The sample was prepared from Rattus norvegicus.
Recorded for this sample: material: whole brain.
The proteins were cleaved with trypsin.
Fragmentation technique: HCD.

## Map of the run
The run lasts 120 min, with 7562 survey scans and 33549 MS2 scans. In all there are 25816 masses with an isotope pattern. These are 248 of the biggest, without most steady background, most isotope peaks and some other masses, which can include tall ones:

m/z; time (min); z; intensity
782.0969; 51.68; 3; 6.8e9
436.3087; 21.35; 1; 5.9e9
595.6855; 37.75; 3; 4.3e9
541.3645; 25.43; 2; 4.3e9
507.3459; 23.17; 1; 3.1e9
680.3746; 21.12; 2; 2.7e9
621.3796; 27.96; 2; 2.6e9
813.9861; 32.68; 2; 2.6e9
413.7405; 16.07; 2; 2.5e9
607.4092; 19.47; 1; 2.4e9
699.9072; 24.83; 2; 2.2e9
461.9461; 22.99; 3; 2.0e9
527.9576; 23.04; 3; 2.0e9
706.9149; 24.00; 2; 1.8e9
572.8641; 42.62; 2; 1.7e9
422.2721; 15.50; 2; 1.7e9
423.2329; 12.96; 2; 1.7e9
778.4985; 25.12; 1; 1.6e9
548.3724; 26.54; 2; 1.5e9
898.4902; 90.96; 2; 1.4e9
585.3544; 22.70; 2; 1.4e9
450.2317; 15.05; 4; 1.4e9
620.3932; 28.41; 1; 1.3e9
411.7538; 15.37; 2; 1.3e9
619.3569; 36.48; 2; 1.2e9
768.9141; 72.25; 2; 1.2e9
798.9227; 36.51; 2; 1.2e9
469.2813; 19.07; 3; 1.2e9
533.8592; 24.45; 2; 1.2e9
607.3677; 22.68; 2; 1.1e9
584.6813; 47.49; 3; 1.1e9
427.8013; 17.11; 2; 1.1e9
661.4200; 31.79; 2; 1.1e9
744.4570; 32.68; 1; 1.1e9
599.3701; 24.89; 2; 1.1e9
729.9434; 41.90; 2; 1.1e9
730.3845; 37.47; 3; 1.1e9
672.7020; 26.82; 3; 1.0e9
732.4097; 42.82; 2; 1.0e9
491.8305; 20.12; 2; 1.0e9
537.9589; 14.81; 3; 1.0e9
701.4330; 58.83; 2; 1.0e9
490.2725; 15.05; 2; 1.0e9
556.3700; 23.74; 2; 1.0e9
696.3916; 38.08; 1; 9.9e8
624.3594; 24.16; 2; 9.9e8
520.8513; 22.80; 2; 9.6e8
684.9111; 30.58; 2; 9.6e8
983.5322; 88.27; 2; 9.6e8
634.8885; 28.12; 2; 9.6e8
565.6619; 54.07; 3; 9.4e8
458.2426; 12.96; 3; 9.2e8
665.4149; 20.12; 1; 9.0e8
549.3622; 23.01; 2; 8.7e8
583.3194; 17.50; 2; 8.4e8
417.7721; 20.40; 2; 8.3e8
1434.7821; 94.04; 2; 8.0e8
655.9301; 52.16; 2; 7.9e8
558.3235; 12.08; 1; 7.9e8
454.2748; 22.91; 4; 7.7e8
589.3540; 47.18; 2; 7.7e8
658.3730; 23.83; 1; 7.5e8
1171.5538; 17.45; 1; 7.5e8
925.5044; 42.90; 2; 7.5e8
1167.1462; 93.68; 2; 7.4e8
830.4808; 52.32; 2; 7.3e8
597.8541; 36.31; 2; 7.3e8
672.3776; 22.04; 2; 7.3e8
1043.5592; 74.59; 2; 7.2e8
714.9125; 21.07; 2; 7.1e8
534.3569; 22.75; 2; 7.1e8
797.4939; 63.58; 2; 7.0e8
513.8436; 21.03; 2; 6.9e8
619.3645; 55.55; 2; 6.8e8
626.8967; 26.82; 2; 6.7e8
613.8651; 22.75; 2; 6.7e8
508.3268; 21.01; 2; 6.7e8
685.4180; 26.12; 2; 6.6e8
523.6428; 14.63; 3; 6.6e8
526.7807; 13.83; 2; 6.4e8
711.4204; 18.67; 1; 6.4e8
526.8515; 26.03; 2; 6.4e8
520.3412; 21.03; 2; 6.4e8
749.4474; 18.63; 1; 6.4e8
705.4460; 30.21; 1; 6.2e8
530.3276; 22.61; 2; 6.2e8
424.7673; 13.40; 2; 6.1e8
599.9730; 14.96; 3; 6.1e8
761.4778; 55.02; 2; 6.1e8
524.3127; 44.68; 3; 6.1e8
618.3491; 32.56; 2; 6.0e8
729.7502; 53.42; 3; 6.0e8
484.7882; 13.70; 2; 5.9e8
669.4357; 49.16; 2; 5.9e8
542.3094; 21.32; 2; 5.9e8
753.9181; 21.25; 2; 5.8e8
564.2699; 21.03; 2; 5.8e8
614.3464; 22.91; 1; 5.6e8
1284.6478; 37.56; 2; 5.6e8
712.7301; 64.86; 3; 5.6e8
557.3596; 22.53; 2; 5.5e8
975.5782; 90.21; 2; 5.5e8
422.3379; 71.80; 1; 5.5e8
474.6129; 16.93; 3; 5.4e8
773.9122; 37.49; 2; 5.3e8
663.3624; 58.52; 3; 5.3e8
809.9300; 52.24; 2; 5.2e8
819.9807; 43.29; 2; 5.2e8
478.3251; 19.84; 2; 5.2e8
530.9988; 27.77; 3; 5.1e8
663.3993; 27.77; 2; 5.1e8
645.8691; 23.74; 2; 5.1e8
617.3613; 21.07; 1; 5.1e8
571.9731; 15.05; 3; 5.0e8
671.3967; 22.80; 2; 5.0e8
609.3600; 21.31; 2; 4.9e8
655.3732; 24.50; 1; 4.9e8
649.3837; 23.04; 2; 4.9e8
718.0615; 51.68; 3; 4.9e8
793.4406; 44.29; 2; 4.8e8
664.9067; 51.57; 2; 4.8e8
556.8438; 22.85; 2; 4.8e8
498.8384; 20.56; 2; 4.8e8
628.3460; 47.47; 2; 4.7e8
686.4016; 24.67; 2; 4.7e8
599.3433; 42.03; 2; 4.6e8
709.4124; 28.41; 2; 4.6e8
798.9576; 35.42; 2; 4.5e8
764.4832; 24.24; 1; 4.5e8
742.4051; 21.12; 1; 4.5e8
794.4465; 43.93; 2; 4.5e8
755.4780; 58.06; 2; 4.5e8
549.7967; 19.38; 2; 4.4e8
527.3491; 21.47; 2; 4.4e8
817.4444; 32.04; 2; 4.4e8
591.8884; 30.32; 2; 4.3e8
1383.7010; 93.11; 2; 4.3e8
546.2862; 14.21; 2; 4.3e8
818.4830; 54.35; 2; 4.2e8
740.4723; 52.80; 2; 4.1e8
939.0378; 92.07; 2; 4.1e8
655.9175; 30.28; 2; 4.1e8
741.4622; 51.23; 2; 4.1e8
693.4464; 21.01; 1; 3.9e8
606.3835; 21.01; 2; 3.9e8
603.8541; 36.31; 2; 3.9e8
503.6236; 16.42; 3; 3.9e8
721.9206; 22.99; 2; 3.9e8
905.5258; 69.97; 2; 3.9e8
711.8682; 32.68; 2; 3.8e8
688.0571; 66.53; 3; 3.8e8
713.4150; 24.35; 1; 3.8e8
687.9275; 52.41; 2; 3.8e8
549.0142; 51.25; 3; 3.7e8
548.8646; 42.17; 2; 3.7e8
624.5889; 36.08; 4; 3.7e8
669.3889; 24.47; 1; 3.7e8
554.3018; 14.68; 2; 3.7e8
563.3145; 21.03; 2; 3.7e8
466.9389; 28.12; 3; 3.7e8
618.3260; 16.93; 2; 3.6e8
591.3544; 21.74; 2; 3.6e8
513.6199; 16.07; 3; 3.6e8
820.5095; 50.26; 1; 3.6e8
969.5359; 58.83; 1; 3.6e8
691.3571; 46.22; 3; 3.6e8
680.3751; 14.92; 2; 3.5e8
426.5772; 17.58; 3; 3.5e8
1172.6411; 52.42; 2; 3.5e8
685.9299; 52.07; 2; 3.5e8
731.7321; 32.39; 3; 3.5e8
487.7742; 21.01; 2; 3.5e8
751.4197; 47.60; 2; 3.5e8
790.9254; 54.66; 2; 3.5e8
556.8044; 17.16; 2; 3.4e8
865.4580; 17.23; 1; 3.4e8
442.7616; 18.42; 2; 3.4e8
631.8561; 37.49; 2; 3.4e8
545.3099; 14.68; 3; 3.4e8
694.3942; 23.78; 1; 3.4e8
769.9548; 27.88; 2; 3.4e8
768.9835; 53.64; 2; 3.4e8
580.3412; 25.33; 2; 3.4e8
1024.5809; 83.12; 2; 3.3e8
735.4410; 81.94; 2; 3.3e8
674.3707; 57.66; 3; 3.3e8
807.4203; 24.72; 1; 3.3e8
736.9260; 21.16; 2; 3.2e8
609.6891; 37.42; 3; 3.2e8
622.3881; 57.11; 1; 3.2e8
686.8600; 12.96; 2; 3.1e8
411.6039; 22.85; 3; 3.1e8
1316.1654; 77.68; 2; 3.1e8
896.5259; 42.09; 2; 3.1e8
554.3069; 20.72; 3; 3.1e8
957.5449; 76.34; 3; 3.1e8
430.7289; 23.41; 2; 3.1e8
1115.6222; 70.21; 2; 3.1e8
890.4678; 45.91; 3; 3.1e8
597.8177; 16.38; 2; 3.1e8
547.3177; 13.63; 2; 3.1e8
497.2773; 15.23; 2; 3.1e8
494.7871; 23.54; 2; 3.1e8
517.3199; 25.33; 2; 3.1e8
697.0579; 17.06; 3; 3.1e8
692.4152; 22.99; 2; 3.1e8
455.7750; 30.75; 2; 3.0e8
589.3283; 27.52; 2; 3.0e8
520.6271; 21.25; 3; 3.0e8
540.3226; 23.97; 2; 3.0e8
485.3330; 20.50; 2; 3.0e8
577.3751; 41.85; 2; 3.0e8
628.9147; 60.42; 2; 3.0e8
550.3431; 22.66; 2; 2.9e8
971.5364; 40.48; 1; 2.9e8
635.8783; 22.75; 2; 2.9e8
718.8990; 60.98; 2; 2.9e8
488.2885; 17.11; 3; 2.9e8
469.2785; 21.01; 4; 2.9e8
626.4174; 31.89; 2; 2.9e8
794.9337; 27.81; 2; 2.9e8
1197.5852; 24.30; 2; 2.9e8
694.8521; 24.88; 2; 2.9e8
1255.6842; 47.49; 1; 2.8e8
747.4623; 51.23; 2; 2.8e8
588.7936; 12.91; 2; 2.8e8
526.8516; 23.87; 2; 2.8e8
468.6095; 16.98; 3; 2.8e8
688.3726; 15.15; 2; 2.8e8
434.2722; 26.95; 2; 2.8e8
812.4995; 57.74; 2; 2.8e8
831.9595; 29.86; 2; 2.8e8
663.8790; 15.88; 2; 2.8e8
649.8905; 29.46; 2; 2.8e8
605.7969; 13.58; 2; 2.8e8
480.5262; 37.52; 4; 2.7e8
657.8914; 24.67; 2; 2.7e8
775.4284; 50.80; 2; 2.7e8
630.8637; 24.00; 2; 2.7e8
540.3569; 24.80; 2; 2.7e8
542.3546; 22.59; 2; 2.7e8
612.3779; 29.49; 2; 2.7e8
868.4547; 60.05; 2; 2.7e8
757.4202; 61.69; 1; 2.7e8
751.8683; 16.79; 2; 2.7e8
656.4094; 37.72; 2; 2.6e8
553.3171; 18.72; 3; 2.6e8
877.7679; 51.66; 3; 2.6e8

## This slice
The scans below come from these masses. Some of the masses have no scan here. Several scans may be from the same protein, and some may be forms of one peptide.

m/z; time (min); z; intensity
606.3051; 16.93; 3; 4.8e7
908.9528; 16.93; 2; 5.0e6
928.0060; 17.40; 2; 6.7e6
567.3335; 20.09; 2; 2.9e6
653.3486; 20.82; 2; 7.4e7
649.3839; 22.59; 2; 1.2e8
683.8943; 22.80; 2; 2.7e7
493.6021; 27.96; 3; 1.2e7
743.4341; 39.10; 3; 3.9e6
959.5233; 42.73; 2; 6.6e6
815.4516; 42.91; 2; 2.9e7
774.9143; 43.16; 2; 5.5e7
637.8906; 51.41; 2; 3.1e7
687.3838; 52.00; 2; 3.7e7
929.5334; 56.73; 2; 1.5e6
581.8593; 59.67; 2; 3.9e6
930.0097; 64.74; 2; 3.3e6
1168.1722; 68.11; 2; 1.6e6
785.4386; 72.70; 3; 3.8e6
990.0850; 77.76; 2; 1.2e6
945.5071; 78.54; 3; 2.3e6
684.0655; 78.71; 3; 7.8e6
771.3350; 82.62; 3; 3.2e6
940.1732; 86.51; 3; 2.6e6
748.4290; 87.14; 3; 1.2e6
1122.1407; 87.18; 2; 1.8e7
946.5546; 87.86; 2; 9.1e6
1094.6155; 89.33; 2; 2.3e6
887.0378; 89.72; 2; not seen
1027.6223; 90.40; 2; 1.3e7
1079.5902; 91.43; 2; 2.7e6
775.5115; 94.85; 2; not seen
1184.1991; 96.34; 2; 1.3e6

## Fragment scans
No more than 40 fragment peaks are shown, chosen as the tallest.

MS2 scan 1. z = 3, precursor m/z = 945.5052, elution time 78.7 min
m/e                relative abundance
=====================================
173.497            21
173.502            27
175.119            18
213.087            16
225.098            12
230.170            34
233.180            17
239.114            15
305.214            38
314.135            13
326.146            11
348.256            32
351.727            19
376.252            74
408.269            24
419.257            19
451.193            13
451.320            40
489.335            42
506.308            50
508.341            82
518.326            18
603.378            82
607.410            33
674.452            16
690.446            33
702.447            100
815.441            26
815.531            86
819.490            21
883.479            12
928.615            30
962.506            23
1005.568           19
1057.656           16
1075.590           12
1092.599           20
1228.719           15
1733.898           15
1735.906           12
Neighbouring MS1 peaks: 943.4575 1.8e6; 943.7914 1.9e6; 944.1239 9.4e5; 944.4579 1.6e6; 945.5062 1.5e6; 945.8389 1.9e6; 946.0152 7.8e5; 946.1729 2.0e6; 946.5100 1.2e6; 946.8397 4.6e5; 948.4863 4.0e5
Candidate peptides:
1. (+304.21)-AINVLLEGNPDTHSWEM(+15.99)VGK(+304.21) 99%
Source protein: Ubiquitin associated protein 2-like (Ubap2l, A0A8I5ZUK2)
Fragment ions: 213.087 int(PD), 225.098 int(HS), 239.114 int(TH), 305.214 intact tag, 314.135 int(PDT), 326.146 int(THS), 348.256 a1+, 376.252 b1+, 451.193 int(PDTH), 451.320 y1+, 489.335 b2+, 508.341 y2+, 603.378 b3+, 607.410 y3+, 674.452 a4+, 690.446 y4-CH4SO+, 702.447 b4+, 815.531 b5+, 819.490 y5-CH4SO+, 883.479 y5+, 928.615 b6+, 1005.568 y6-CH4SO+, 1057.656 b7+, 1092.599 y7-CH4SO+, 1228.719 b9+
Probable second peptide in the scan: (+304.21)-NVLC(+57.02)GNIPPDLFAR (2+, m/z 945.51): 175.119 y1+, 506.308 y4+, 518.326 b2+, 815.441 y7+, 962.506 b6+, 1075.590 b7+

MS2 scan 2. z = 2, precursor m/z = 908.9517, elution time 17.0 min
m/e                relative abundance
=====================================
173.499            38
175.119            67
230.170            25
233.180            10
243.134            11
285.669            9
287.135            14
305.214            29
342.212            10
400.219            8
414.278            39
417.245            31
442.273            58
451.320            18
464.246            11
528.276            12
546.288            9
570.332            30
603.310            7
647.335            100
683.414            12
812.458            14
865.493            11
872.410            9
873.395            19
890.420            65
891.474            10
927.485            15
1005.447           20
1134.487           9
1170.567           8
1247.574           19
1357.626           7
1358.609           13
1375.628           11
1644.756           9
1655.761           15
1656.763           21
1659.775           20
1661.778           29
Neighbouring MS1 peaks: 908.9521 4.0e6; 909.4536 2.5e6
Candidate peptides:
1. (+304.21)-HQLEDQDTEIER 99%
Source protein: Ras-specific guanine nucleotide-releasing factor 2 (Rasgrf2, Q99JE4)
Fragment ions: 175.119 y1+, 243.134 int(LE), 287.135 y2-NH3+, 305.214 intact tag, 400.219 y3-NH3+, 414.278 a1+, 417.245 y3+, 442.273 b1+, 528.276 b6++, 546.288 y4+, 570.332 b2+, 647.335 y5+, 683.414 b3+, 812.458 b4+, 872.410 y7-H2O+, 873.395 y7-NH3+, 890.420 y7+, 927.485 b5+, 1005.447 y8+, 1134.487 y9+, 1170.567 b7+, 1247.574 y10+, 1357.626 y11-H2O+, 1358.609 y11-NH3+, 1375.628 y11+

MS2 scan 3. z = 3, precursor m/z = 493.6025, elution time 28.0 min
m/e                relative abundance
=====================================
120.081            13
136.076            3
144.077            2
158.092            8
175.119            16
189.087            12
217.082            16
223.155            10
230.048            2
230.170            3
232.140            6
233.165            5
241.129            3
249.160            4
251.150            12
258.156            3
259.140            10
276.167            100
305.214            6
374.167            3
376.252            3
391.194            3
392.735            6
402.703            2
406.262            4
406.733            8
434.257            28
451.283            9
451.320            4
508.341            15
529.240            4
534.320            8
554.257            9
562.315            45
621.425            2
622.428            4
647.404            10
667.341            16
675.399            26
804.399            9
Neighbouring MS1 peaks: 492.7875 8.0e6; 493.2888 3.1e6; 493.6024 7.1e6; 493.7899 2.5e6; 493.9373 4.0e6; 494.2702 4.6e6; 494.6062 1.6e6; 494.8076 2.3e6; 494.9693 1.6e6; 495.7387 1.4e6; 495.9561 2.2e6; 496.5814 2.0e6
Candidate peptides:
1. (+304.21)-EQLHLYDTR 99%
Source protein: NFKB inhibitor interacting Ras-like 1 (Nkiras1, A0A8I6APQ3)
Fragment ions: 136.076 Imm-Y, 158.092 y1-NH3+, 175.119 y1+, 189.087 int(DT-CO), 217.082 int(DT), 223.155 int(LH-CO), 251.150 int(LH), 258.156 y2-H2O+, 259.140 y2-NH3+, 276.167 y2+, 305.214 intact tag, 374.167 y3-NH3+, 391.194 y3+, 402.703 y6++, 406.262 a1+, 406.733 b4++, 434.257 b1+, 529.240 int(HLYD), 534.320 a2+, 554.257 y4+, 562.315 b2+, 647.404 a3+, 667.341 y5+, 675.399 b3+, 804.399 y6+

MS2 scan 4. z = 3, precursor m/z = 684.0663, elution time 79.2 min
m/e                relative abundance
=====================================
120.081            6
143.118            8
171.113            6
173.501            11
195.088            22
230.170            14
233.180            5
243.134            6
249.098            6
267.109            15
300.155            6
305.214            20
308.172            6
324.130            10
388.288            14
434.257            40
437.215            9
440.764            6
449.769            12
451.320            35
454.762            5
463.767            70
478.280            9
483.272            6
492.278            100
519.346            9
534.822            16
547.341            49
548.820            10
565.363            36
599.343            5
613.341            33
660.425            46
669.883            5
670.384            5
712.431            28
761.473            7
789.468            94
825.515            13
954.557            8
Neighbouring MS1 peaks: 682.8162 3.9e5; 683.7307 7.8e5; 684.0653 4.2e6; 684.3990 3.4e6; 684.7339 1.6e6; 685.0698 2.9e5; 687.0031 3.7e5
Candidate peptides:
1. (+304.21)-EIIEHGIELFNK(+304.21) 99%
Source protein: Brefeldin A-inhibited guanine nucleotide-exchange protein 2 (Arfgef2, Q7TSU1)
Fragment ions: 120.081 Imm-F, 143.118 int(GI-CO), 171.113 int(GI), 195.088 int(HG), 243.134 int(IE), 249.098 int(EH-H2O), 267.109 int(EH), 300.155 int(GIE), 305.214 intact tag, 308.172 int(HGI), 324.130 int(EHG), 434.257 b1+, 437.215 int(IEHG), 451.320 y1+, 454.762 b5-H2O++, 463.767 b5++, 483.272 b6-H2O++, 492.278 b6++, 519.346 a2+, 547.341 b2+, 548.820 b7++, 565.363 y2+, 613.341 b8++, 660.425 b3+, 669.883 b9++, 670.384 b9++ isotope, 712.431 y3+, 761.473 a4+, 789.468 b4+, 825.515 y4+, 954.557 y5+

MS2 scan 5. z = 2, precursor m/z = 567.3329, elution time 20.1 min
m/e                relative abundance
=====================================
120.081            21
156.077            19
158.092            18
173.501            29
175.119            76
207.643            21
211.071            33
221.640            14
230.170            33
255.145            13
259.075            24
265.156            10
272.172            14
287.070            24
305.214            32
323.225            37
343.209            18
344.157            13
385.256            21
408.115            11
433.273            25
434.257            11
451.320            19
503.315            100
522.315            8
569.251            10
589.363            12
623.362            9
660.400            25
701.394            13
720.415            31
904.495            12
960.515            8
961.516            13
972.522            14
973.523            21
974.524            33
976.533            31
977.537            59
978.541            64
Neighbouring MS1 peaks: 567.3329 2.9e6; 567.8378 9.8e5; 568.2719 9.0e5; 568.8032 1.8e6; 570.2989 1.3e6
Candidate peptides:
1. (+304.21)-QVGALGER 95%
Source protein: Phospholipid phosphatase-related protein type 3 (Plppr3, Q7TMB0)
Fragment ions: 158.092 y1-NH3+, 175.119 y1+, 305.214 intact tag, 344.157 y3-NH3+, 433.273 b1+, 589.363 b3+, 660.400 b4+, 701.394 y7+

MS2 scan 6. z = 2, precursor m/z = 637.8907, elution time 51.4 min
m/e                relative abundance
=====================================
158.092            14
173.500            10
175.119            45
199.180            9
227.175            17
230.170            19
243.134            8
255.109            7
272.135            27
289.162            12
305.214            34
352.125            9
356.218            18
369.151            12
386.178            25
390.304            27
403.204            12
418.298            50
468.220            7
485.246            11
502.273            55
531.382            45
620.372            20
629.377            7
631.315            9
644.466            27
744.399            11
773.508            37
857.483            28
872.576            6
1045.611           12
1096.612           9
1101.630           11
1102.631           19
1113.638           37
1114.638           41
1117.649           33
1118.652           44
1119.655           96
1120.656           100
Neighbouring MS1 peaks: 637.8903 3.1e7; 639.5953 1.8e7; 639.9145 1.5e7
Candidate peptides:
1. (+304.21)-ILLEVNNR 99%
Source protein: Actin-related protein 2/3 complex subunit 2 (Arpc2, P85970)
Fragment ions: 158.092 y1-NH3+, 175.119 y1+, 199.180 int(LL-CO), 227.175 int(LL), 243.134 int(LE), 272.135 y2-NH3+, 289.162 y2+, 305.214 intact tag, 356.218 int(LLE), 386.178 y3-NH3+, 390.304 a1+, 403.204 y3+, 418.298 b1+, 485.246 y4-NH3+, 502.273 y4+, 531.382 b2+, 629.377 precursor-NH3++, 631.315 y5+, 644.466 b3+, 744.399 y6+, 773.508 b4+, 857.483 y7+, 872.576 b5+

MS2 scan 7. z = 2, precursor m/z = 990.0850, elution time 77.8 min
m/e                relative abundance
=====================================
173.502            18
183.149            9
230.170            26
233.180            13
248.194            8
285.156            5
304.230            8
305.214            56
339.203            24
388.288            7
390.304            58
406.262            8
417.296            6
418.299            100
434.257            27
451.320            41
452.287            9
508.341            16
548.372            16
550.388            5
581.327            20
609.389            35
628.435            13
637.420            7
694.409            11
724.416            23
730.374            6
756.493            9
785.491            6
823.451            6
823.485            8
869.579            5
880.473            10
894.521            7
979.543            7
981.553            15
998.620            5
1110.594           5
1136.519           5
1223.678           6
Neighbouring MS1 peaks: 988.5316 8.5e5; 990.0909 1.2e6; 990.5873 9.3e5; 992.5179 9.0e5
Candidate peptides:
1. (+304.21)-LPIQLESAVDTGK(+304.21) 99%
Source protein: Muscarinic acetylcholine receptor M3 (Chrm3, P08483)
Fragment ions: 305.214 intact tag, 339.203 int(PIQ), 390.304 a1+, 418.299 b1+, 451.320 y1+, 452.287 int(PIQL), 508.341 y2+, 609.389 y3+, 628.435 b3+, 724.416 y4+, 756.493 b4+, 823.485 y5+, 869.579 b5+, 894.521 y6+, 981.553 y7+, 998.620 b6+, 1110.594 y8+, 1223.678 y9+
Probable second peptide in the scan: (+304.21)-EFIEGVSQFSVK(+304.21) (2+, m/z 989.56): 550.388 y2+, 581.327 b2+, 637.420 y3+, 694.409 b3+, 823.451 b4+, 880.473 b5+, 979.543 b6+

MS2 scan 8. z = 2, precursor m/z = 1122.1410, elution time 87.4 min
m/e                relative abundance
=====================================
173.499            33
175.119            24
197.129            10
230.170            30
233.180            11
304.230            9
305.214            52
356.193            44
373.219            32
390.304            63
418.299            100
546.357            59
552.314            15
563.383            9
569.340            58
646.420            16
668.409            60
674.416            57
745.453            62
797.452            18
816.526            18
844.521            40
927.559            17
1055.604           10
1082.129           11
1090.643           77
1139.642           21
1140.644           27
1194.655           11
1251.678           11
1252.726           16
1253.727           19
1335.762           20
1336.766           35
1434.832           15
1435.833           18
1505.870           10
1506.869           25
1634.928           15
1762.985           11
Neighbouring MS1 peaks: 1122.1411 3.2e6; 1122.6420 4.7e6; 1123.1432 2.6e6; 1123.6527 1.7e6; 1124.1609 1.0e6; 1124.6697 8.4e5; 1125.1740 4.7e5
Candidate peptides:
1. (+304.21)-LQQAVM(+15.99)LGALTEVPVPTR 99%
Source protein: Isoform 3 of Electrogenic sodium bicarbonate cotransporter 1 (Slc4a4, Q9JI66-3) (or a close relative)
Fragment ions: 175.119 y1+, 197.129 int(VP), 305.214 intact tag, 356.193 y3-NH3+, 373.219 y3+, 390.304 a1+, 418.299 b1+, 546.357 b2+, 552.314 y5-NH3+, 569.340 y5+, 646.420 a3+, 668.409 y6+, 674.416 b3+, 745.453 b4+, 797.452 y7+, 816.526 a5+, 844.521 b5+, 927.559 b6-CH4SO+, 1139.642 y11+, 1140.644 y11+ isotope, 1252.726 y12+, 1253.727 y12+ isotope, 1335.762 y13-CH4SO+, 1434.832 y14-CH4SO+, 1435.833 y14-CH4SO+ isotope, 1505.870 y15-CH4SO+

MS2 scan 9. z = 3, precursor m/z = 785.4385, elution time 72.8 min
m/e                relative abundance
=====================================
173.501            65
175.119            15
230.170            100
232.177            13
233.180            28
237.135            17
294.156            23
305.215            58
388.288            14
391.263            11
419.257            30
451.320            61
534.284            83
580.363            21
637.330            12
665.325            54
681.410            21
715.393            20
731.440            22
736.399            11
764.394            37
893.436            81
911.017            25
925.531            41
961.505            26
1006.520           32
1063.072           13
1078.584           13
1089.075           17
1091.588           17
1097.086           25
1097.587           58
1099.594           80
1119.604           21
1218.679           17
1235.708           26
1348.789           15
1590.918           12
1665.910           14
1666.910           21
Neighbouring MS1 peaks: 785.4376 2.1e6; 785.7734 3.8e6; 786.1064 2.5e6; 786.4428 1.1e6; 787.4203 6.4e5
Candidate peptides:
1. (+304.21)-NDMVELLGPRPFTEK(+304.21) 99%
Source protein: AFG3 like matrix AAA peptidase subunit 2 (Afg3l2, F1LN92)
Fragment ions: 305.215 intact tag, 391.263 a1+, 419.257 b1+, 451.320 y1+, 534.284 b2+, 580.363 y2+, 637.330 a3+, 665.325 b3+, 681.410 y3+, 715.393 b10++, 731.440 y10++, 736.399 a4+, 764.394 b4+, 893.436 b5+, 911.017 y13++, 925.531 y5+, 1006.520 b6+, 1119.604 b7+, 1218.679 y8-NH3+, 1235.708 y8+, 1348.789 y9+, 1590.918 y11+

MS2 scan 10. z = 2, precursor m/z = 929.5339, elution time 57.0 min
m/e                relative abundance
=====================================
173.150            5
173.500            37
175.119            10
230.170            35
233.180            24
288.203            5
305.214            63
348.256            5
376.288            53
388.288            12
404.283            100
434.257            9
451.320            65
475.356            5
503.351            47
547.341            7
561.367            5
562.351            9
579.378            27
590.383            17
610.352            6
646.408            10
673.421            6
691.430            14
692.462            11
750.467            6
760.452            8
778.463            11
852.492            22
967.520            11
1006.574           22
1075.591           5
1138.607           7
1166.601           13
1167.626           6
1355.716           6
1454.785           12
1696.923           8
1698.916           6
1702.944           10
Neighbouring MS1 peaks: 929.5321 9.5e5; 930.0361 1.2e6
Candidate peptides:
1. (+304.21)-VVSTSLDC(+57.02)LQK(+304.21) 99%
Source protein: Brefeldin A-inhibited guanine nucleotide-exchange protein 2 (Arfgef2, Q7TSU1)
Fragment ions: 305.214 intact tag, 376.288 a1+, 404.283 b1+, 451.320 y1+, 475.356 a2+, 503.351 b2+, 561.367 y2-H2O+, 562.351 y2-NH3+, 579.378 y2+, 590.383 b3+, 673.421 b4-H2O+, 691.430 b4+, 692.462 y3+, 750.467 a5+, 760.452 b5-H2O+, 778.463 b5+, 852.492 y4+, 967.520 y5+, 1006.574 b7+, 1138.607 a8+, 1166.601 b8+, 1167.626 y7+, 1355.716 y9+, 1454.785 y10+

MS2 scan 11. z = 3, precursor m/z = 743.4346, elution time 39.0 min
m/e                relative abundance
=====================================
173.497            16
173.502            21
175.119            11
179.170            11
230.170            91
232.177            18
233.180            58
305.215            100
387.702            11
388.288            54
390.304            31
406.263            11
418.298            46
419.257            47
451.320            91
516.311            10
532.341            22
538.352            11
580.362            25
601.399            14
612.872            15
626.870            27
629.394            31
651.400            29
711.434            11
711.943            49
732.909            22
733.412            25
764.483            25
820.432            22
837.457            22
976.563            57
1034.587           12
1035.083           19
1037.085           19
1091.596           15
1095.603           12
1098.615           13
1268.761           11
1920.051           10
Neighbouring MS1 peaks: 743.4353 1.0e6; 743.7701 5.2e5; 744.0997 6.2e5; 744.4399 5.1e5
Candidate peptides:
1. (+304.21)-LNC(+57.02)QK(+304.21)PDIAEK(+304.21) 99%
Source protein: Actin filament-associated protein 1-like 2 (Afap1l2, A0A8I5ZSJ9)
Fragment ions: 305.215 intact tag, 390.304 a1+, 418.298 b1+, 451.320 y1+, 532.341 b2+, 580.362 y2+, 626.870 b5++, 651.400 y3+, 732.909 b7++, 733.412 b7++ isotope, 764.483 y4+, 820.432 b4+, 976.563 y6+

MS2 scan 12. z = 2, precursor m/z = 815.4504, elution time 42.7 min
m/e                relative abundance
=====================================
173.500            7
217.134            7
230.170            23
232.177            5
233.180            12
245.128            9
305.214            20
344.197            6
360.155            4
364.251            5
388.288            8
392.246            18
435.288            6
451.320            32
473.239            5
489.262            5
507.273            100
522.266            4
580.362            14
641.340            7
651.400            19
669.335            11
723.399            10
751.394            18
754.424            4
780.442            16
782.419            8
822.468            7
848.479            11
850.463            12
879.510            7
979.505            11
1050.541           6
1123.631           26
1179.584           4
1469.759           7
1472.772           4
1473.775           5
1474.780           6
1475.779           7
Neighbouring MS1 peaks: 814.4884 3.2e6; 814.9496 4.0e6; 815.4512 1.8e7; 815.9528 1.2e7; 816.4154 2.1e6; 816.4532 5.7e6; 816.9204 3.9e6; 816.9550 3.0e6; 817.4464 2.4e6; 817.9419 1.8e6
Candidate peptides:
1. (+304.21)-C(+57.02)GFLPGNEK(+304.21) 99%
Source protein: Proteasome activator complex subunit 2 (Psme2, Q63798)
Fragment ions: 305.214 intact tag, 451.320 y1+, 522.266 b2+, 580.362 y2+, 641.340 a3+, 669.335 b3+, 754.424 a4+, 782.419 b4+, 848.479 y5+, 1050.541 b7+, 1179.584 b8+

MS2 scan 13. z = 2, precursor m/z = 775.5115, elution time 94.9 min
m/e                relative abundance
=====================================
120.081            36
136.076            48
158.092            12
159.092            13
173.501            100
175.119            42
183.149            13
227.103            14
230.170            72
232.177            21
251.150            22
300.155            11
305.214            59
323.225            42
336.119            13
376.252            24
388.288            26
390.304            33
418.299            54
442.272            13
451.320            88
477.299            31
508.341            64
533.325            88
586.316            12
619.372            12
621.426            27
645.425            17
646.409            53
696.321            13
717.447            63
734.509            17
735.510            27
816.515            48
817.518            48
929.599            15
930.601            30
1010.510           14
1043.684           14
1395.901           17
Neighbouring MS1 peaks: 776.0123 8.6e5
Candidate peptides:
1. (+304.21)-IDLAVLLGK(+304.21) 99%
Source protein: Ubiquitin associated protein 2-like (Ubap2l, A0A8I5ZUK2)
Fragment ions: 300.155 int(DLA), 305.214 intact tag, 390.304 a1+, 418.299 b1+, 451.320 y1+, 508.341 y2+, 533.325 b2+, 621.426 y3+, 646.409 b3+, 717.447 b4+, 734.509 y4+, 816.515 b5+, 817.518 b5+ isotope, 929.599 b6+

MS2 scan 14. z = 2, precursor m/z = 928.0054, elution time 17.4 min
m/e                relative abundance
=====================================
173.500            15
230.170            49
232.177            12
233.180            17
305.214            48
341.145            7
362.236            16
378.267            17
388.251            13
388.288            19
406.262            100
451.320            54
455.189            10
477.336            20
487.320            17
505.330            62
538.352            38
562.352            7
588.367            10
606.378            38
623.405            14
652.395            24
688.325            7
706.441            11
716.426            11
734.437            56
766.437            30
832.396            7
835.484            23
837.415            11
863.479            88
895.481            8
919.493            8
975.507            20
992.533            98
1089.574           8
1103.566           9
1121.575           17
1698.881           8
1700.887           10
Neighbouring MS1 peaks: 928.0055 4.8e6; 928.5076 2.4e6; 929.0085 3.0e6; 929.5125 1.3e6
Candidate peptides:
1. (+304.21)-TVTQEPENNSK(+304.21) 99%
Source protein: ATP-binding cassette sub-family D member 2 (Abcd2, Q9QY44)
Fragment ions: 305.214 intact tag, 341.145 int(PEN), 378.267 a1+, 406.262 b1+, 451.320 y1+, 455.189 int(PENN), 477.336 a2+, 487.320 b2-H2O+, 505.330 b2+, 538.352 y2+, 588.367 b3-H2O+, 606.378 b3+, 652.395 y3+, 706.441 a4+, 716.426 b4-H2O+, 734.437 b4+, 766.437 y4+, 835.484 a5+, 863.479 b5+, 895.481 y5+, 919.493 precursor-NH3++, 975.507 y6-NH3+, 992.533 y6+, 1089.574 b7+, 1103.566 y7-H2O+, 1121.575 y7+

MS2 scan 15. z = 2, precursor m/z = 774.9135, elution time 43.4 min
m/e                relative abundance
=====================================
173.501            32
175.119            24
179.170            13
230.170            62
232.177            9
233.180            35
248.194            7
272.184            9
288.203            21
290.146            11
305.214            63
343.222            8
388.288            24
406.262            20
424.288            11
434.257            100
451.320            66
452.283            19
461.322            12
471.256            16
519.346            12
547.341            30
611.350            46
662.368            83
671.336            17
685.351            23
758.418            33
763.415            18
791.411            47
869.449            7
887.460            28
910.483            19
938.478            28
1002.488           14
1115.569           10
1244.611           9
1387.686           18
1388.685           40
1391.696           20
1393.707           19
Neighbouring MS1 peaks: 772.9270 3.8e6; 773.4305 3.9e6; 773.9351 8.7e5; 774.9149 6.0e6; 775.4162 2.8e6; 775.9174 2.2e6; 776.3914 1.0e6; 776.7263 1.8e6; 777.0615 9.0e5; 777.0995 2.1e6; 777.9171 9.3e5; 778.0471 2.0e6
Candidate peptides:
1. (+304.21)-EIDEFC(+57.02)K(+304.21) 99%
Source protein: Sorbitol dehydrogenase (Sord, P27867)
Fragment ions: 305.214 intact tag, 406.262 a1+, 434.257 b1+, 451.320 y1+, 519.346 a2+, 547.341 b2+, 611.350 y2+, 662.368 b3+, 758.418 y3+, 763.415 a4+, 791.411 b4+, 869.449 y4-H2O+, 887.460 y4+, 910.483 a5+, 938.478 b5+, 1002.488 y5+, 1115.569 y6+

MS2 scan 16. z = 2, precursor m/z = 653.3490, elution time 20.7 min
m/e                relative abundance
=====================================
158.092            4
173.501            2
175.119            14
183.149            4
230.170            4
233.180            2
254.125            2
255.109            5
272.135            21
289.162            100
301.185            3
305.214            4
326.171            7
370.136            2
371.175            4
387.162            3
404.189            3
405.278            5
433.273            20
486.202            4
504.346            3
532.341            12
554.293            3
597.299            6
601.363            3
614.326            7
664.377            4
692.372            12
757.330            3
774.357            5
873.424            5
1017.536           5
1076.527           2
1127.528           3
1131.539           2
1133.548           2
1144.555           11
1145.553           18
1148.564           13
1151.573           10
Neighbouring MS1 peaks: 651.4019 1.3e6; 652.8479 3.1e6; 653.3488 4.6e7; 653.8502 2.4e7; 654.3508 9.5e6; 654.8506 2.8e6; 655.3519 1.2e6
Candidate peptides:
1. (+304.21)-QVC(+57.02)PLDNR 99%
Source protein: cullin-RING-type E3 NEDD8 transferase (Rbx1, A0A0G2JUC8)
Fragment ions: 158.092 y1-NH3+, 175.119 y1+, 272.135 y2-NH3+, 289.162 y2+, 305.214 intact tag, 326.171 int(PLD), 371.175 int(C(+57.02)PL), 387.162 y3-NH3+, 404.189 y3+, 405.278 a1+, 433.273 b1+, 486.202 int(C(+57.02)PLD), 504.346 a2+, 532.341 b2+, 597.299 y5-NH3+, 614.326 y5+, 664.377 a3+, 692.372 b3+, 757.330 y6-NH3+, 774.357 y6+, 873.424 y7+, 1017.536 b6+

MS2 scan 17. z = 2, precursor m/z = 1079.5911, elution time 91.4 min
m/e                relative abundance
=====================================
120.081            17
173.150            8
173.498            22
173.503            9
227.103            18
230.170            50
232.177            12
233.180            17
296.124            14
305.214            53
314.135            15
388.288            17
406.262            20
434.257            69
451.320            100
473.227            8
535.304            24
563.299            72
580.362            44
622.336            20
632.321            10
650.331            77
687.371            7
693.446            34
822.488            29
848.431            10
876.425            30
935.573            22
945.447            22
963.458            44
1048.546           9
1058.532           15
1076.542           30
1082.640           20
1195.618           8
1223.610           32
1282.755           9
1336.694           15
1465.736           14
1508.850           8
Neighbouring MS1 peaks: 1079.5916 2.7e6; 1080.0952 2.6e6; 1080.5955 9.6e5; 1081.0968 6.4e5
Candidate peptides:
1. (+304.21)-EESPESLFLELEK(+304.21) 99%
Source protein: Vir like m6A methyltransferase associated (Virma, D3ZKC9)
Fragment ions: 120.081 Imm-F, 227.103 int(PE), 296.124 int(ESP-H2O), 305.214 intact tag, 314.135 int(ESP), 406.262 a1+, 434.257 b1+, 451.320 y1+, 535.304 a2+, 563.299 b2+, 580.362 y2+, 622.336 a3+, 632.321 b3-H2O+, 650.331 b3+, 687.371 int(PESLFL), 693.446 y3+, 822.488 y4+, 848.431 a5+, 876.425 b5+, 935.573 y5+, 945.447 b6-H2O+, 963.458 b6+, 1048.546 a7+, 1058.532 b7-H2O+, 1076.542 b7+, 1082.640 y6+, 1195.618 a8+, 1223.610 b8+, 1282.755 y8+, 1336.694 b9+, 1465.736 b10+, 1508.850 y10+

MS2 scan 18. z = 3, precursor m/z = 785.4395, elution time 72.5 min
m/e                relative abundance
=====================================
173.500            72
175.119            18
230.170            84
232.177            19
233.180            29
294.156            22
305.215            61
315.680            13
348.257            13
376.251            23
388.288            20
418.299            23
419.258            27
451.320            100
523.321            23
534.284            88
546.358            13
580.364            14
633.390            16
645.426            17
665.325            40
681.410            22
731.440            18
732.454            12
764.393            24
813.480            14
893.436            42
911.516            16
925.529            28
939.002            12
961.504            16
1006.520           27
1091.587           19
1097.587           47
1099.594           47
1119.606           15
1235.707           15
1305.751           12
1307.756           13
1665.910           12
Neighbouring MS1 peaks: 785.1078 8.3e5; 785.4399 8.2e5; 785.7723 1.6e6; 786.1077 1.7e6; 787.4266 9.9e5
Same precursor as scan 9 and at about the same time. The peaks in common include scan 9's b6+, b7+, y1+, y2+, y3+, y5+, y8+ and y10++.
Candidate peptides:
1. (+304.21)-NDMVELLGPRPFTEK(+304.21) 99%
Source protein: AFG3 like matrix AAA peptidase subunit 2 (Afg3l2, F1LN92)
Fragment ions: 305.215 intact tag, 419.258 b1+, 451.320 y1+, 534.284 b2+, 580.364 y2+, 665.325 b3+, 681.410 y3+, 731.440 y10++, 764.393 b4+, 893.436 b5+, 925.529 y5+, 1006.520 b6+, 1119.606 b7+, 1235.707 y8+

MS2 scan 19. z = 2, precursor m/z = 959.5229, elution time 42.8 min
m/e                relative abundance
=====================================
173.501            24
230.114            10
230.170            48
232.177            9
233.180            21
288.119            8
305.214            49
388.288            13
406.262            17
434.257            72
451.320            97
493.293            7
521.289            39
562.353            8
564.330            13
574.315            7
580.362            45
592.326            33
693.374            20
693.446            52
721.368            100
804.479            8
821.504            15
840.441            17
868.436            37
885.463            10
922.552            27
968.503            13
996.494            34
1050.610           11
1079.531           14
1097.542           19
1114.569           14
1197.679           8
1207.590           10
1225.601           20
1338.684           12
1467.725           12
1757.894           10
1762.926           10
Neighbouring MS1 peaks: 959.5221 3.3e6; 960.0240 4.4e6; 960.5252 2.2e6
Candidate peptides:
1. (+304.21)-ESAEFQTQLEK(+304.21) 99%
Source protein: Nucleoprotein TPR (Tpr, F1MA98)
Fragment ions: 230.114 int(QT), 288.119 int(SAE), 305.214 intact tag, 406.262 a1+, 434.257 b1+, 451.320 y1+, 493.293 a2+, 521.289 b2+, 562.353 y2-H2O+, 564.330 a3+, 574.315 b3-H2O+, 580.362 y2+, 592.326 b3+, 693.374 a4+, 693.446 y3+, 721.368 b4+, 804.479 y4-NH3+, 821.504 y4+, 840.441 a5+, 868.436 b5+, 922.552 y5+, 968.503 a6+, 996.494 b6+, 1050.610 y6+, 1079.531 b7-H2O+, 1097.542 b7+, 1197.679 y7+, 1207.590 b8-H2O+, 1225.601 b8+, 1338.684 b9+, 1467.725 b10+

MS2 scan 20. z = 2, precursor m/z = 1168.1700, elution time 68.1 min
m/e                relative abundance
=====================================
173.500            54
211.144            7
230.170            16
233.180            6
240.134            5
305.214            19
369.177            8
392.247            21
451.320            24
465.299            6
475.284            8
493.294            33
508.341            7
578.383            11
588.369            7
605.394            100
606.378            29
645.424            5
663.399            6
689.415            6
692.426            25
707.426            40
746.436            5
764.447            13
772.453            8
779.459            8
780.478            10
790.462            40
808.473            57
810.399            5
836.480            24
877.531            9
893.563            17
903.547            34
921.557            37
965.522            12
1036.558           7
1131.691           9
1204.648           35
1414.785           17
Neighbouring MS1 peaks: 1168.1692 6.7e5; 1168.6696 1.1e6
Candidate peptides:
1. (+304.21)-STLTTLPLPAAEGSSPGK(+304.21) 99%
Source protein: Macrophage immunometabolism regulator (Macir, A6JR86)
Fragment ions: 211.144 int(LP), 240.134 int(PAA), 305.214 intact tag, 369.177 int(PAAE), 392.247 b1+, 451.320 y1+, 465.299 a2+, 475.284 b2-H2O+, 493.294 b2+, 508.341 y2+, 578.383 a3+, 588.369 b3-H2O+, 605.394 y3+, 606.378 b3+, 689.415 b4-H2O+, 692.426 y4+, 707.426 b4+, 779.459 y5+, 780.478 a5+, 790.462 b5-H2O+, 808.473 b5+, 836.480 y6+, 893.563 a6+, 903.547 b6-H2O+, 921.557 b6+, 965.522 y7+, 1036.558 y8+, 1131.691 b8+, 1204.648 y10+, 1414.785 y12+

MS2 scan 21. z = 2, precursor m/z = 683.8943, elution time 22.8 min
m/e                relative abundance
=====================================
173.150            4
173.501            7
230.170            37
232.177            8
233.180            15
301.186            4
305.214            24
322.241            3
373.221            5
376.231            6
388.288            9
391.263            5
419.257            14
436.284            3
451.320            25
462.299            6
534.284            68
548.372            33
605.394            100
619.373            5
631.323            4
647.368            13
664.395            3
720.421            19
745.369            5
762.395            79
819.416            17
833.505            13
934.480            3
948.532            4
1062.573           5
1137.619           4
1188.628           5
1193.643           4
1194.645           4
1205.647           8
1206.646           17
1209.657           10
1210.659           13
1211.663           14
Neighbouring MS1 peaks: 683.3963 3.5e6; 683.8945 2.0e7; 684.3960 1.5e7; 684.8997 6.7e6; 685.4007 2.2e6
Candidate peptides:
1. (+304.21)-NDLDGPK(+304.21) 99%
Source protein: CD99 antigen-like protein 2 (Cd99l2, Q8R1R5)
Fragment ions: 305.214 intact tag, 391.263 a1+, 419.257 b1+, 451.320 y1+, 534.284 b2+, 548.372 y2+, 605.394 y3+, 619.373 a3+, 647.368 b3+, 720.421 y4+, 745.369 b4-NH3+, 762.395 b4+, 819.416 b5+, 833.505 y5+, 948.532 y6+

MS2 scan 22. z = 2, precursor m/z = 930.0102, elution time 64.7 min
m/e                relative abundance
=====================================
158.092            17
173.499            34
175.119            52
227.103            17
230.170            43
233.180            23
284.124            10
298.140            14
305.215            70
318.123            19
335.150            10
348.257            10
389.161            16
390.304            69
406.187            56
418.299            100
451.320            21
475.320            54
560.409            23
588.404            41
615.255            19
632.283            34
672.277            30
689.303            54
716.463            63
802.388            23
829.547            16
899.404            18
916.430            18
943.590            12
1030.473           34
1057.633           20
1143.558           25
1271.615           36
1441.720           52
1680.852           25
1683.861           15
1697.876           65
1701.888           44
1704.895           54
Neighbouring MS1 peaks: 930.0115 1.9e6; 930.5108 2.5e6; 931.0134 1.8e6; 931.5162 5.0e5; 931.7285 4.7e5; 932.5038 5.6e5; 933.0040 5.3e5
Candidate peptides:
1. (+304.21)-LGLQLNNLGPEAC(+57.02)R 99%
Source protein: NLR family member X1 (Nlrx1, Q5FVQ8)
Fragment ions: 158.092 y1-NH3+, 175.119 y1+, 227.103 int(PE), 284.124 int(GPE), 298.140 int(PEA), 305.215 intact tag, 318.123 y2-NH3+, 335.150 y2+, 389.161 y3-NH3+, 390.304 a1+, 406.187 y3+, 418.299 b1+, 475.320 b2+, 560.409 a3+, 588.404 b3+, 615.255 y5-NH3+, 632.283 y5+, 672.277 y6-NH3+, 689.303 y6+, 716.463 b4+, 802.388 y7+, 829.547 b5+, 899.404 y8-NH3+, 916.430 y8+, 943.590 b6+, 1030.473 y9+, 1057.633 b7+, 1143.558 y10+, 1271.615 y11+, 1441.720 y13+

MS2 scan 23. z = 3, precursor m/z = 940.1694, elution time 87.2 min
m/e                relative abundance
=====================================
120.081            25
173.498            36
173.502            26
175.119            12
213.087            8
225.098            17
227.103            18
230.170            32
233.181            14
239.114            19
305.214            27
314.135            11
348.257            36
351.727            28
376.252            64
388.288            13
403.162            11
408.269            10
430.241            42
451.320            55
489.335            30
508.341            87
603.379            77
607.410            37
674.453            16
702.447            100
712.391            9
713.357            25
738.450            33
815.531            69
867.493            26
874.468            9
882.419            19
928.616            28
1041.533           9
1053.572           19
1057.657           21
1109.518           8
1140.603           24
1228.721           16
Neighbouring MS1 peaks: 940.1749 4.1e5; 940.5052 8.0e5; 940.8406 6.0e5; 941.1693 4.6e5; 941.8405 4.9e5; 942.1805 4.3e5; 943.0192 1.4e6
Relative to scan 1, this peptide measures about 16.01 Da lighter. Recurring here: scan 1's b4+, b5+, b6+, b7+, b9+, y1+, y2+ and y3+.
Candidate peptides:
1. (+304.21)-AINVLLEGNPDTHSWEMVGK(+304.21) 99%
Source protein: Ubiquitin associated protein 2-like (Ubap2l, A0A8I5ZUK2)
Fragment ions: 213.087 int(PD), 225.098 int(HS), 239.114 int(TH), 305.214 intact tag, 314.135 int(PDT), 348.257 a1+, 376.252 b1+, 403.162 int(SWE), 451.320 y1+, 489.335 b2+, 508.341 y2+, 603.379 b3+, 607.410 y3+, 674.453 a4+, 702.447 b4+, 738.450 y4+, 815.531 b5+, 867.493 y5+, 874.468 b14-H2O++, 928.616 b6+, 1053.572 y6+, 1057.657 b7+, 1140.603 y7+, 1228.721 b9+

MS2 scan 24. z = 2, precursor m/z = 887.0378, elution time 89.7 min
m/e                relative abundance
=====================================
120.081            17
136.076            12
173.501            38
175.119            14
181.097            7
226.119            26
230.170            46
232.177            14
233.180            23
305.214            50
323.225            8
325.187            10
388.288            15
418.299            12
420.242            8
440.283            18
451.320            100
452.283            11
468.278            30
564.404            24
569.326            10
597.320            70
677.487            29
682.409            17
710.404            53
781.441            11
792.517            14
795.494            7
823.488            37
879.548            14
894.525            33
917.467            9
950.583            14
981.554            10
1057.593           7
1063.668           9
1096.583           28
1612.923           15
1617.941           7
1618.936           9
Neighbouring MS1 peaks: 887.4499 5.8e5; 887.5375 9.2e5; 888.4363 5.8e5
Candidate peptides:
1. (+304.21)-YEILASDLLK(+304.21) 99%
Source protein: UDP-glucuronosyltransferase 1A6 (Ugt1a6, P08430)
Fragment ions: 136.076 Imm-Y, 305.214 intact tag, 451.320 y1+, 468.278 b1+, 564.404 y2+, 569.326 a2+, 597.320 b2+, 677.487 y3+, 682.409 a3+, 710.404 b3+, 792.517 y4+, 795.494 a4+, 823.488 b4+, 879.548 y5+, 894.525 b5+, 950.583 y6+, 981.554 b6+, 1063.668 y7+, 1096.583 b7+

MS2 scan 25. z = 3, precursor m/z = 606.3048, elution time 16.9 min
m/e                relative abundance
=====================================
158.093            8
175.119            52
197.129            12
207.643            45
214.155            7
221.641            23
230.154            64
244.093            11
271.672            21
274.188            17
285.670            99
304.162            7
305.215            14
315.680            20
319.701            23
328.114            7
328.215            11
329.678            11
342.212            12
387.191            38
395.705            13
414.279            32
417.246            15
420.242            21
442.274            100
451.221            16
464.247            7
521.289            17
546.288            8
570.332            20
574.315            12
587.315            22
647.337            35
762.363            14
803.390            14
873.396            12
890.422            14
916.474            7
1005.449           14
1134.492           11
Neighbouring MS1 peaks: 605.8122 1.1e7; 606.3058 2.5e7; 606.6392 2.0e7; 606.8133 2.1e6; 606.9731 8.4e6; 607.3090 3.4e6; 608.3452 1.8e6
The same neutral mass as scan 2, at another charge and at about the same time. Shared peaks include that scan's b2+, y1+, y3+, y4+, y5+, y7+, y8+ and y9+.
Candidate peptides:
1. (+304.21)-HQLEDQDTEIER 99%
Source protein: Ras-specific guanine nucleotide-releasing factor 2 (Rasgrf2, Q99JE4)
Fragment ions: 158.093 y1-NH3+, 175.119 y1+, 221.641 b1++, 244.093 int(DQ), 285.670 b2++, 304.162 y2+, 305.215 intact tag, 342.212 b3++, 414.279 a1+, 417.246 y3+, 442.274 b1+, 464.247 b5++, 546.288 y4+, 570.332 b2+, 647.337 y5+, 762.363 y6+, 873.396 y7-NH3+, 890.422 y7+, 1005.449 y8+, 1134.492 y9+

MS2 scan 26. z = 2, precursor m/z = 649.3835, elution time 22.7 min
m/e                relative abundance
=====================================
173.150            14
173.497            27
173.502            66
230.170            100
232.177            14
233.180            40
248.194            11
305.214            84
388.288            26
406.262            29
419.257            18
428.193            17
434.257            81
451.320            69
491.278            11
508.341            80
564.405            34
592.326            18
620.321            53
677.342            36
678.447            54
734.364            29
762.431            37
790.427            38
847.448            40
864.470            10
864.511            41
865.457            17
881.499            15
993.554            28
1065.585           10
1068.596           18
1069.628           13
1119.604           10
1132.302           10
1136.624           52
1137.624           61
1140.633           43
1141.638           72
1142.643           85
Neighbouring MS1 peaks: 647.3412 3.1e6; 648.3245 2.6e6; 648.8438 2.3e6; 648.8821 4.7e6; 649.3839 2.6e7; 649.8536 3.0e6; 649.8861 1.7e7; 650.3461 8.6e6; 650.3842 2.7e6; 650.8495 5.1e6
Candidate peptides:
1. (+304.21)-EGEGLGK(+304.21) 99%
Source protein: Cap-specific mRNA (nucleoside-2'-O-)-methyltransferase 1 (Cmtr1, Q5U2Z5)
Fragment ions: 305.214 intact tag, 406.262 a1+, 434.257 b1+, 451.320 y1+, 491.278 b2+, 508.341 y2+, 592.326 a3+, 620.321 b3+, 677.342 b4+, 678.447 y4+, 762.431 a5+, 790.427 b5+, 847.448 b6+, 864.511 y6+

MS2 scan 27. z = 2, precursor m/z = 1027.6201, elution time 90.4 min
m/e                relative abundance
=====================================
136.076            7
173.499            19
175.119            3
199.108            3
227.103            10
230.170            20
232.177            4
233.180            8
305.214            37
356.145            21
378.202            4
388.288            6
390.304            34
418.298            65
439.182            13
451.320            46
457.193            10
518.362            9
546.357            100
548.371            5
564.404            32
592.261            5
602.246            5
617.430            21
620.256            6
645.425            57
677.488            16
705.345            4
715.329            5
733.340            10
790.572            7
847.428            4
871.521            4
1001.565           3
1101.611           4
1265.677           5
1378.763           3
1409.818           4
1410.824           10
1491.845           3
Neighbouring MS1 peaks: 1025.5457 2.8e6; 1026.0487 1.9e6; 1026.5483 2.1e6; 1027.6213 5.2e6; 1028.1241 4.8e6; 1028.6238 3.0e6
Candidate peptides:
1. (+304.21)-IQVPEETYLILK(+304.21) 99%
Source protein: Adenylate cyclase type 8 (Adcy8, P40146)
Fragment ions: 136.076 Imm-Y, 199.108 int(PE-CO), 227.103 int(PE), 305.214 intact tag, 356.145 int(PEE), 378.202 int(TYL), 390.304 a1+, 418.298 b1+, 451.320 y1+, 457.193 int(PEET), 518.362 a2+, 546.357 b2+, 564.404 y2+, 617.430 a3+, 620.256 int(PEETY), 645.425 b3+, 677.488 y3+, 733.340 int(PEETYL), 790.572 y4+, 871.521 b5+, 1101.611 b7+, 1409.818 y9+

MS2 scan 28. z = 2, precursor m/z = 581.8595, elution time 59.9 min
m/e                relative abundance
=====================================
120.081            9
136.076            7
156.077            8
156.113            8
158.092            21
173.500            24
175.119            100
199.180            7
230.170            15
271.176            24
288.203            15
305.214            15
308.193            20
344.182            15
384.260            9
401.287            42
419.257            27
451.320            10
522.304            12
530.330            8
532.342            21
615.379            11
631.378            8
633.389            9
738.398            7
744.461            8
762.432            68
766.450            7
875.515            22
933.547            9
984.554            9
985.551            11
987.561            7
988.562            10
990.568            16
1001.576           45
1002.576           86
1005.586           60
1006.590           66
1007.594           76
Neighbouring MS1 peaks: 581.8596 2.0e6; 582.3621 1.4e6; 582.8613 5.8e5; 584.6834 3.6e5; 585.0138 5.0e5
Candidate peptides:
1. (+304.21)-NLTELLR 99%
Source protein: Lysosomal-trafficking regulator (Lyst, A0A8I6B436)
Fragment ions: 158.092 y1-NH3+, 175.119 y1+, 271.176 y2-NH3+, 288.203 y2+, 305.214 intact tag, 344.182 int(LTE), 384.260 y3-NH3+, 401.287 y3+, 419.257 b1+, 530.330 y4+, 532.342 b2+, 615.379 b3-H2O+, 631.378 y5+, 633.389 b3+, 744.461 y6+, 762.432 b4+, 875.515 b5+

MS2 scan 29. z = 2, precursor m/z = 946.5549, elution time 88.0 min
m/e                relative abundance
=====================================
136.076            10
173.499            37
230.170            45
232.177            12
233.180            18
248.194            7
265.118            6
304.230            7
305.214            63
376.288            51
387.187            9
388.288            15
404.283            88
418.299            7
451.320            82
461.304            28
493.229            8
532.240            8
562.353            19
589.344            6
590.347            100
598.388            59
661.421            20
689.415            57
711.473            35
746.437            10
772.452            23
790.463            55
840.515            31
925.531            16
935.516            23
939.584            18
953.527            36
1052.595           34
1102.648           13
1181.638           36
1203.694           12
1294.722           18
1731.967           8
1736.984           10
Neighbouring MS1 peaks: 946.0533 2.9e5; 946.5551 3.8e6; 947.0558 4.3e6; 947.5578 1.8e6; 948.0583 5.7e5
Candidate peptides:
1. (+304.21)-VGEVTYVELFK(+304.21) 99%
Source protein: Myelin expression factor 2 (Myef2, A0A0G2K402)
Fragment ions: 136.076 Imm-Y, 265.118 int(TY), 305.214 intact tag, 376.288 a1+, 387.187 int(GEVT), 404.283 b1+, 451.320 y1+, 461.304 b2+, 493.229 int(EVTY), 562.353 a3+, 590.347 b3+, 598.388 y2+, 661.421 a4+, 689.415 b4+, 711.473 y3+, 772.452 b5-H2O+, 790.463 b5+, 840.515 y4+, 925.531 a6+, 935.516 b6-H2O+, 939.584 y5+, 953.527 b6+, 1052.595 b7+, 1102.648 y6+, 1181.638 b8+, 1203.694 y7+, 1294.722 b9+

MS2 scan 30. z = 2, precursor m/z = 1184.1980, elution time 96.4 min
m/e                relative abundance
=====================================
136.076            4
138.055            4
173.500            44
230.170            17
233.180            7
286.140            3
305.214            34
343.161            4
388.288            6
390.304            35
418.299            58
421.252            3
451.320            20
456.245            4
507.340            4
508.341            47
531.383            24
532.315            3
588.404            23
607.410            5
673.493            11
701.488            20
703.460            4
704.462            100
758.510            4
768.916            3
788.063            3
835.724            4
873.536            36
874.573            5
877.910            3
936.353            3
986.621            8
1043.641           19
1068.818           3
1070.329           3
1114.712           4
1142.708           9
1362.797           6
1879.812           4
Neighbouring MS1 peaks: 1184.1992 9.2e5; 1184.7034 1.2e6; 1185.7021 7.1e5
Candidate peptides:
1. (+304.21)-ILGLGDLGVYGMGIPVGK(+304.21) 99%
Source protein: Malic enzyme (Me2, A0A0G2K502)
Fragment ions: 136.076 Imm-Y, 286.140 int(LGD), 305.214 intact tag, 343.161 int(GLGD), 390.304 a1+, 418.299 b1+, 451.320 y1+, 508.341 y2+, 531.383 b2+, 588.404 b3+, 607.410 y3+, 673.493 a4+, 701.488 b4+, 704.462 y4+, 758.510 b5+, 873.536 b6+, 874.573 y6+, 986.621 b7+, 1043.641 b8+, 1114.712 a9+, 1142.708 b9+, 1362.797 b11+

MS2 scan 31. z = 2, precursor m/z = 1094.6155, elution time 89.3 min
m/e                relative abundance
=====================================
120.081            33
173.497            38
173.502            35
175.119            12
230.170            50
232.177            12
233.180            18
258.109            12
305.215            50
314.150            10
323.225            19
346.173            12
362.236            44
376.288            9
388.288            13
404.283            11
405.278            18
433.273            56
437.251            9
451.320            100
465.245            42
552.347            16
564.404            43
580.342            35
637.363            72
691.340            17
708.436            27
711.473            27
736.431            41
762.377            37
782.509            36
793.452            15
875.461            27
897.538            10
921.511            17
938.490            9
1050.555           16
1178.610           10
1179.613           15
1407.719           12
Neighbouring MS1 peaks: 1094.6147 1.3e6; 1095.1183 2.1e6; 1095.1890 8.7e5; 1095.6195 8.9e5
Candidate peptides:
1. (+304.21)-GAFGVGQEQIDAFLK(+304.21) 99%
Source protein: CCR4-NOT transcription complex, subunit 1 (Cnot1, G3V7M0)
Fragment ions: 120.081 Imm-F, 258.109 int(QE), 305.215 intact tag, 362.236 b1+, 405.278 a2+, 433.273 b2+, 451.320 y1+, 552.347 a3+, 564.404 y2+, 580.342 b3+, 637.363 b4+, 708.436 a5+, 711.473 y3+, 736.431 b5+, 782.509 y4+, 793.452 b6+, 897.538 y5+, 921.511 b7+, 1050.555 b8+, 1178.610 b9+

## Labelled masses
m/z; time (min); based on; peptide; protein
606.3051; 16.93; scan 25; (+304.21)-HQLEDQDTEIER; Rasgrf2
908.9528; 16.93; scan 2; (+304.21)-HQLEDQDTEIER; Rasgrf2
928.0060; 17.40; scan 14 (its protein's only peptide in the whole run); (+304.21)-TVTQEPENNSK(+304.21); Abcd2 (rests on one peptide)
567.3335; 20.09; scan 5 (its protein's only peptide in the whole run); (+304.21)-QVGALGER; Plppr3 (rests on one peptide)
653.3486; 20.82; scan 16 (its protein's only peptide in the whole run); (+304.21)-QVC(+57.02)PLDNR; Rbx1 (rests on one peptide)
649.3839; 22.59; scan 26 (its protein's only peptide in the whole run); (+304.21)-EGEGLGK(+304.21); Cmtr1 (rests on one peptide)
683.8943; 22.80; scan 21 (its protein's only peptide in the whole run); (+304.21)-NDLDGPK(+304.21); Cd99l2 (rests on one peptide)
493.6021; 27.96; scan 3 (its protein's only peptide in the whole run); (+304.21)-EQLHLYDTR; Nkiras1 (rests on one peptide)
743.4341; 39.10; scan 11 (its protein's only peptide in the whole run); (+304.21)-LNC(+57.02)QK(+304.21)PDIAEK(+304.21); Afap1l2 (rests on one peptide)
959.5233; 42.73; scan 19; (+304.21)-ESAEFQTQLEK(+304.21); Tpr
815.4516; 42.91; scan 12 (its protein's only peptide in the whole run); (+304.21)-C(+57.02)GFLPGNEK(+304.21); Psme2 (rests on one peptide)
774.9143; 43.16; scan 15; (+304.21)-EIDEFC(+57.02)K(+304.21); Sord
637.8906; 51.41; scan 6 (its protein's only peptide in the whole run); (+304.21)-ILLEVNNR; Arpc2 (rests on one peptide)
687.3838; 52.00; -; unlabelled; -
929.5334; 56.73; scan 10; (+304.21)-VVSTSLDC(+57.02)LQK(+304.21); Arfgef2
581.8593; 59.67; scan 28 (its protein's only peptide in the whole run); (+304.21)-NLTELLR; Lyst (rests on one peptide)
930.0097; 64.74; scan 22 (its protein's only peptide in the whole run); (+304.21)-LGLQLNNLGPEAC(+57.02)R; Nlrx1 (rests on one peptide)
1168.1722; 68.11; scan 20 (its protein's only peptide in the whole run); (+304.21)-STLTTLPLPAAEGSSPGK(+304.21); Macir (rests on one peptide)
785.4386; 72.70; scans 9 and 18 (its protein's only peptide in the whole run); (+304.21)-NDMVELLGPRPFTEK(+304.21); Afg3l2 (rests on one peptide)
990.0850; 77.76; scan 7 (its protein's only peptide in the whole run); (+304.21)-LPIQLESAVDTGK(+304.21); Chrm3 (rests on one peptide)
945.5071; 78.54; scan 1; (+304.21)-AINVLLEGNPDTHSWEM(+15.99)VGK(+304.21); Ubap2l
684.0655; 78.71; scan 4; (+304.21)-EIIEHGIELFNK(+304.21); Arfgef2
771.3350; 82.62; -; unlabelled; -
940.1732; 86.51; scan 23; (+304.21)-AINVLLEGNPDTHSWEMVGK(+304.21); Ubap2l
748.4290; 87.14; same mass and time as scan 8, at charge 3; (+304.21)-LQQAVM(+15.99)LGALTEVPVPTR; Slc4a4 (or a close relative)
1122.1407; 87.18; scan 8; (+304.21)-LQQAVM(+15.99)LGALTEVPVPTR; Slc4a4 (or a close relative)
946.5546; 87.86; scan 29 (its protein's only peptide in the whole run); (+304.21)-VGEVTYVELFK(+304.21); Myef2 (rests on one peptide)
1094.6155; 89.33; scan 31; (+304.21)-GAFGVGQEQIDAFLK(+304.21); Cnot1
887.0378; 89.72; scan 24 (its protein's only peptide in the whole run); (+304.21)-YEILASDLLK(+304.21); Ugt1a6 (rests on one peptide)
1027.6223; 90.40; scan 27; (+304.21)-IQVPEETYLILK(+304.21); Adcy8
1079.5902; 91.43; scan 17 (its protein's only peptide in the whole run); (+304.21)-EESPESLFLELEK(+304.21); Virma (rests on one peptide)
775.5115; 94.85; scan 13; (+304.21)-IDLAVLLGK(+304.21); Ubap2l
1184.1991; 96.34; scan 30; (+304.21)-ILGLGDLGVYGMGIPVGK(+304.21); Me2

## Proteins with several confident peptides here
- Scans 1, 13 and 23: 2 peptides of Ubiquitin associated protein 2-like (Ubap2l, A0A8I5ZUK2). These scans cover residues 82-101 and 318-326 of its 1123 residues.
- Scans 4 and 10: 2 peptides of Brefeldin A-inhibited guanine nucleotide-exchange protein 2 (Arfgef2, Q7TSU1). These scans cover residues 83-93 and 652-663 of its 1791 residues.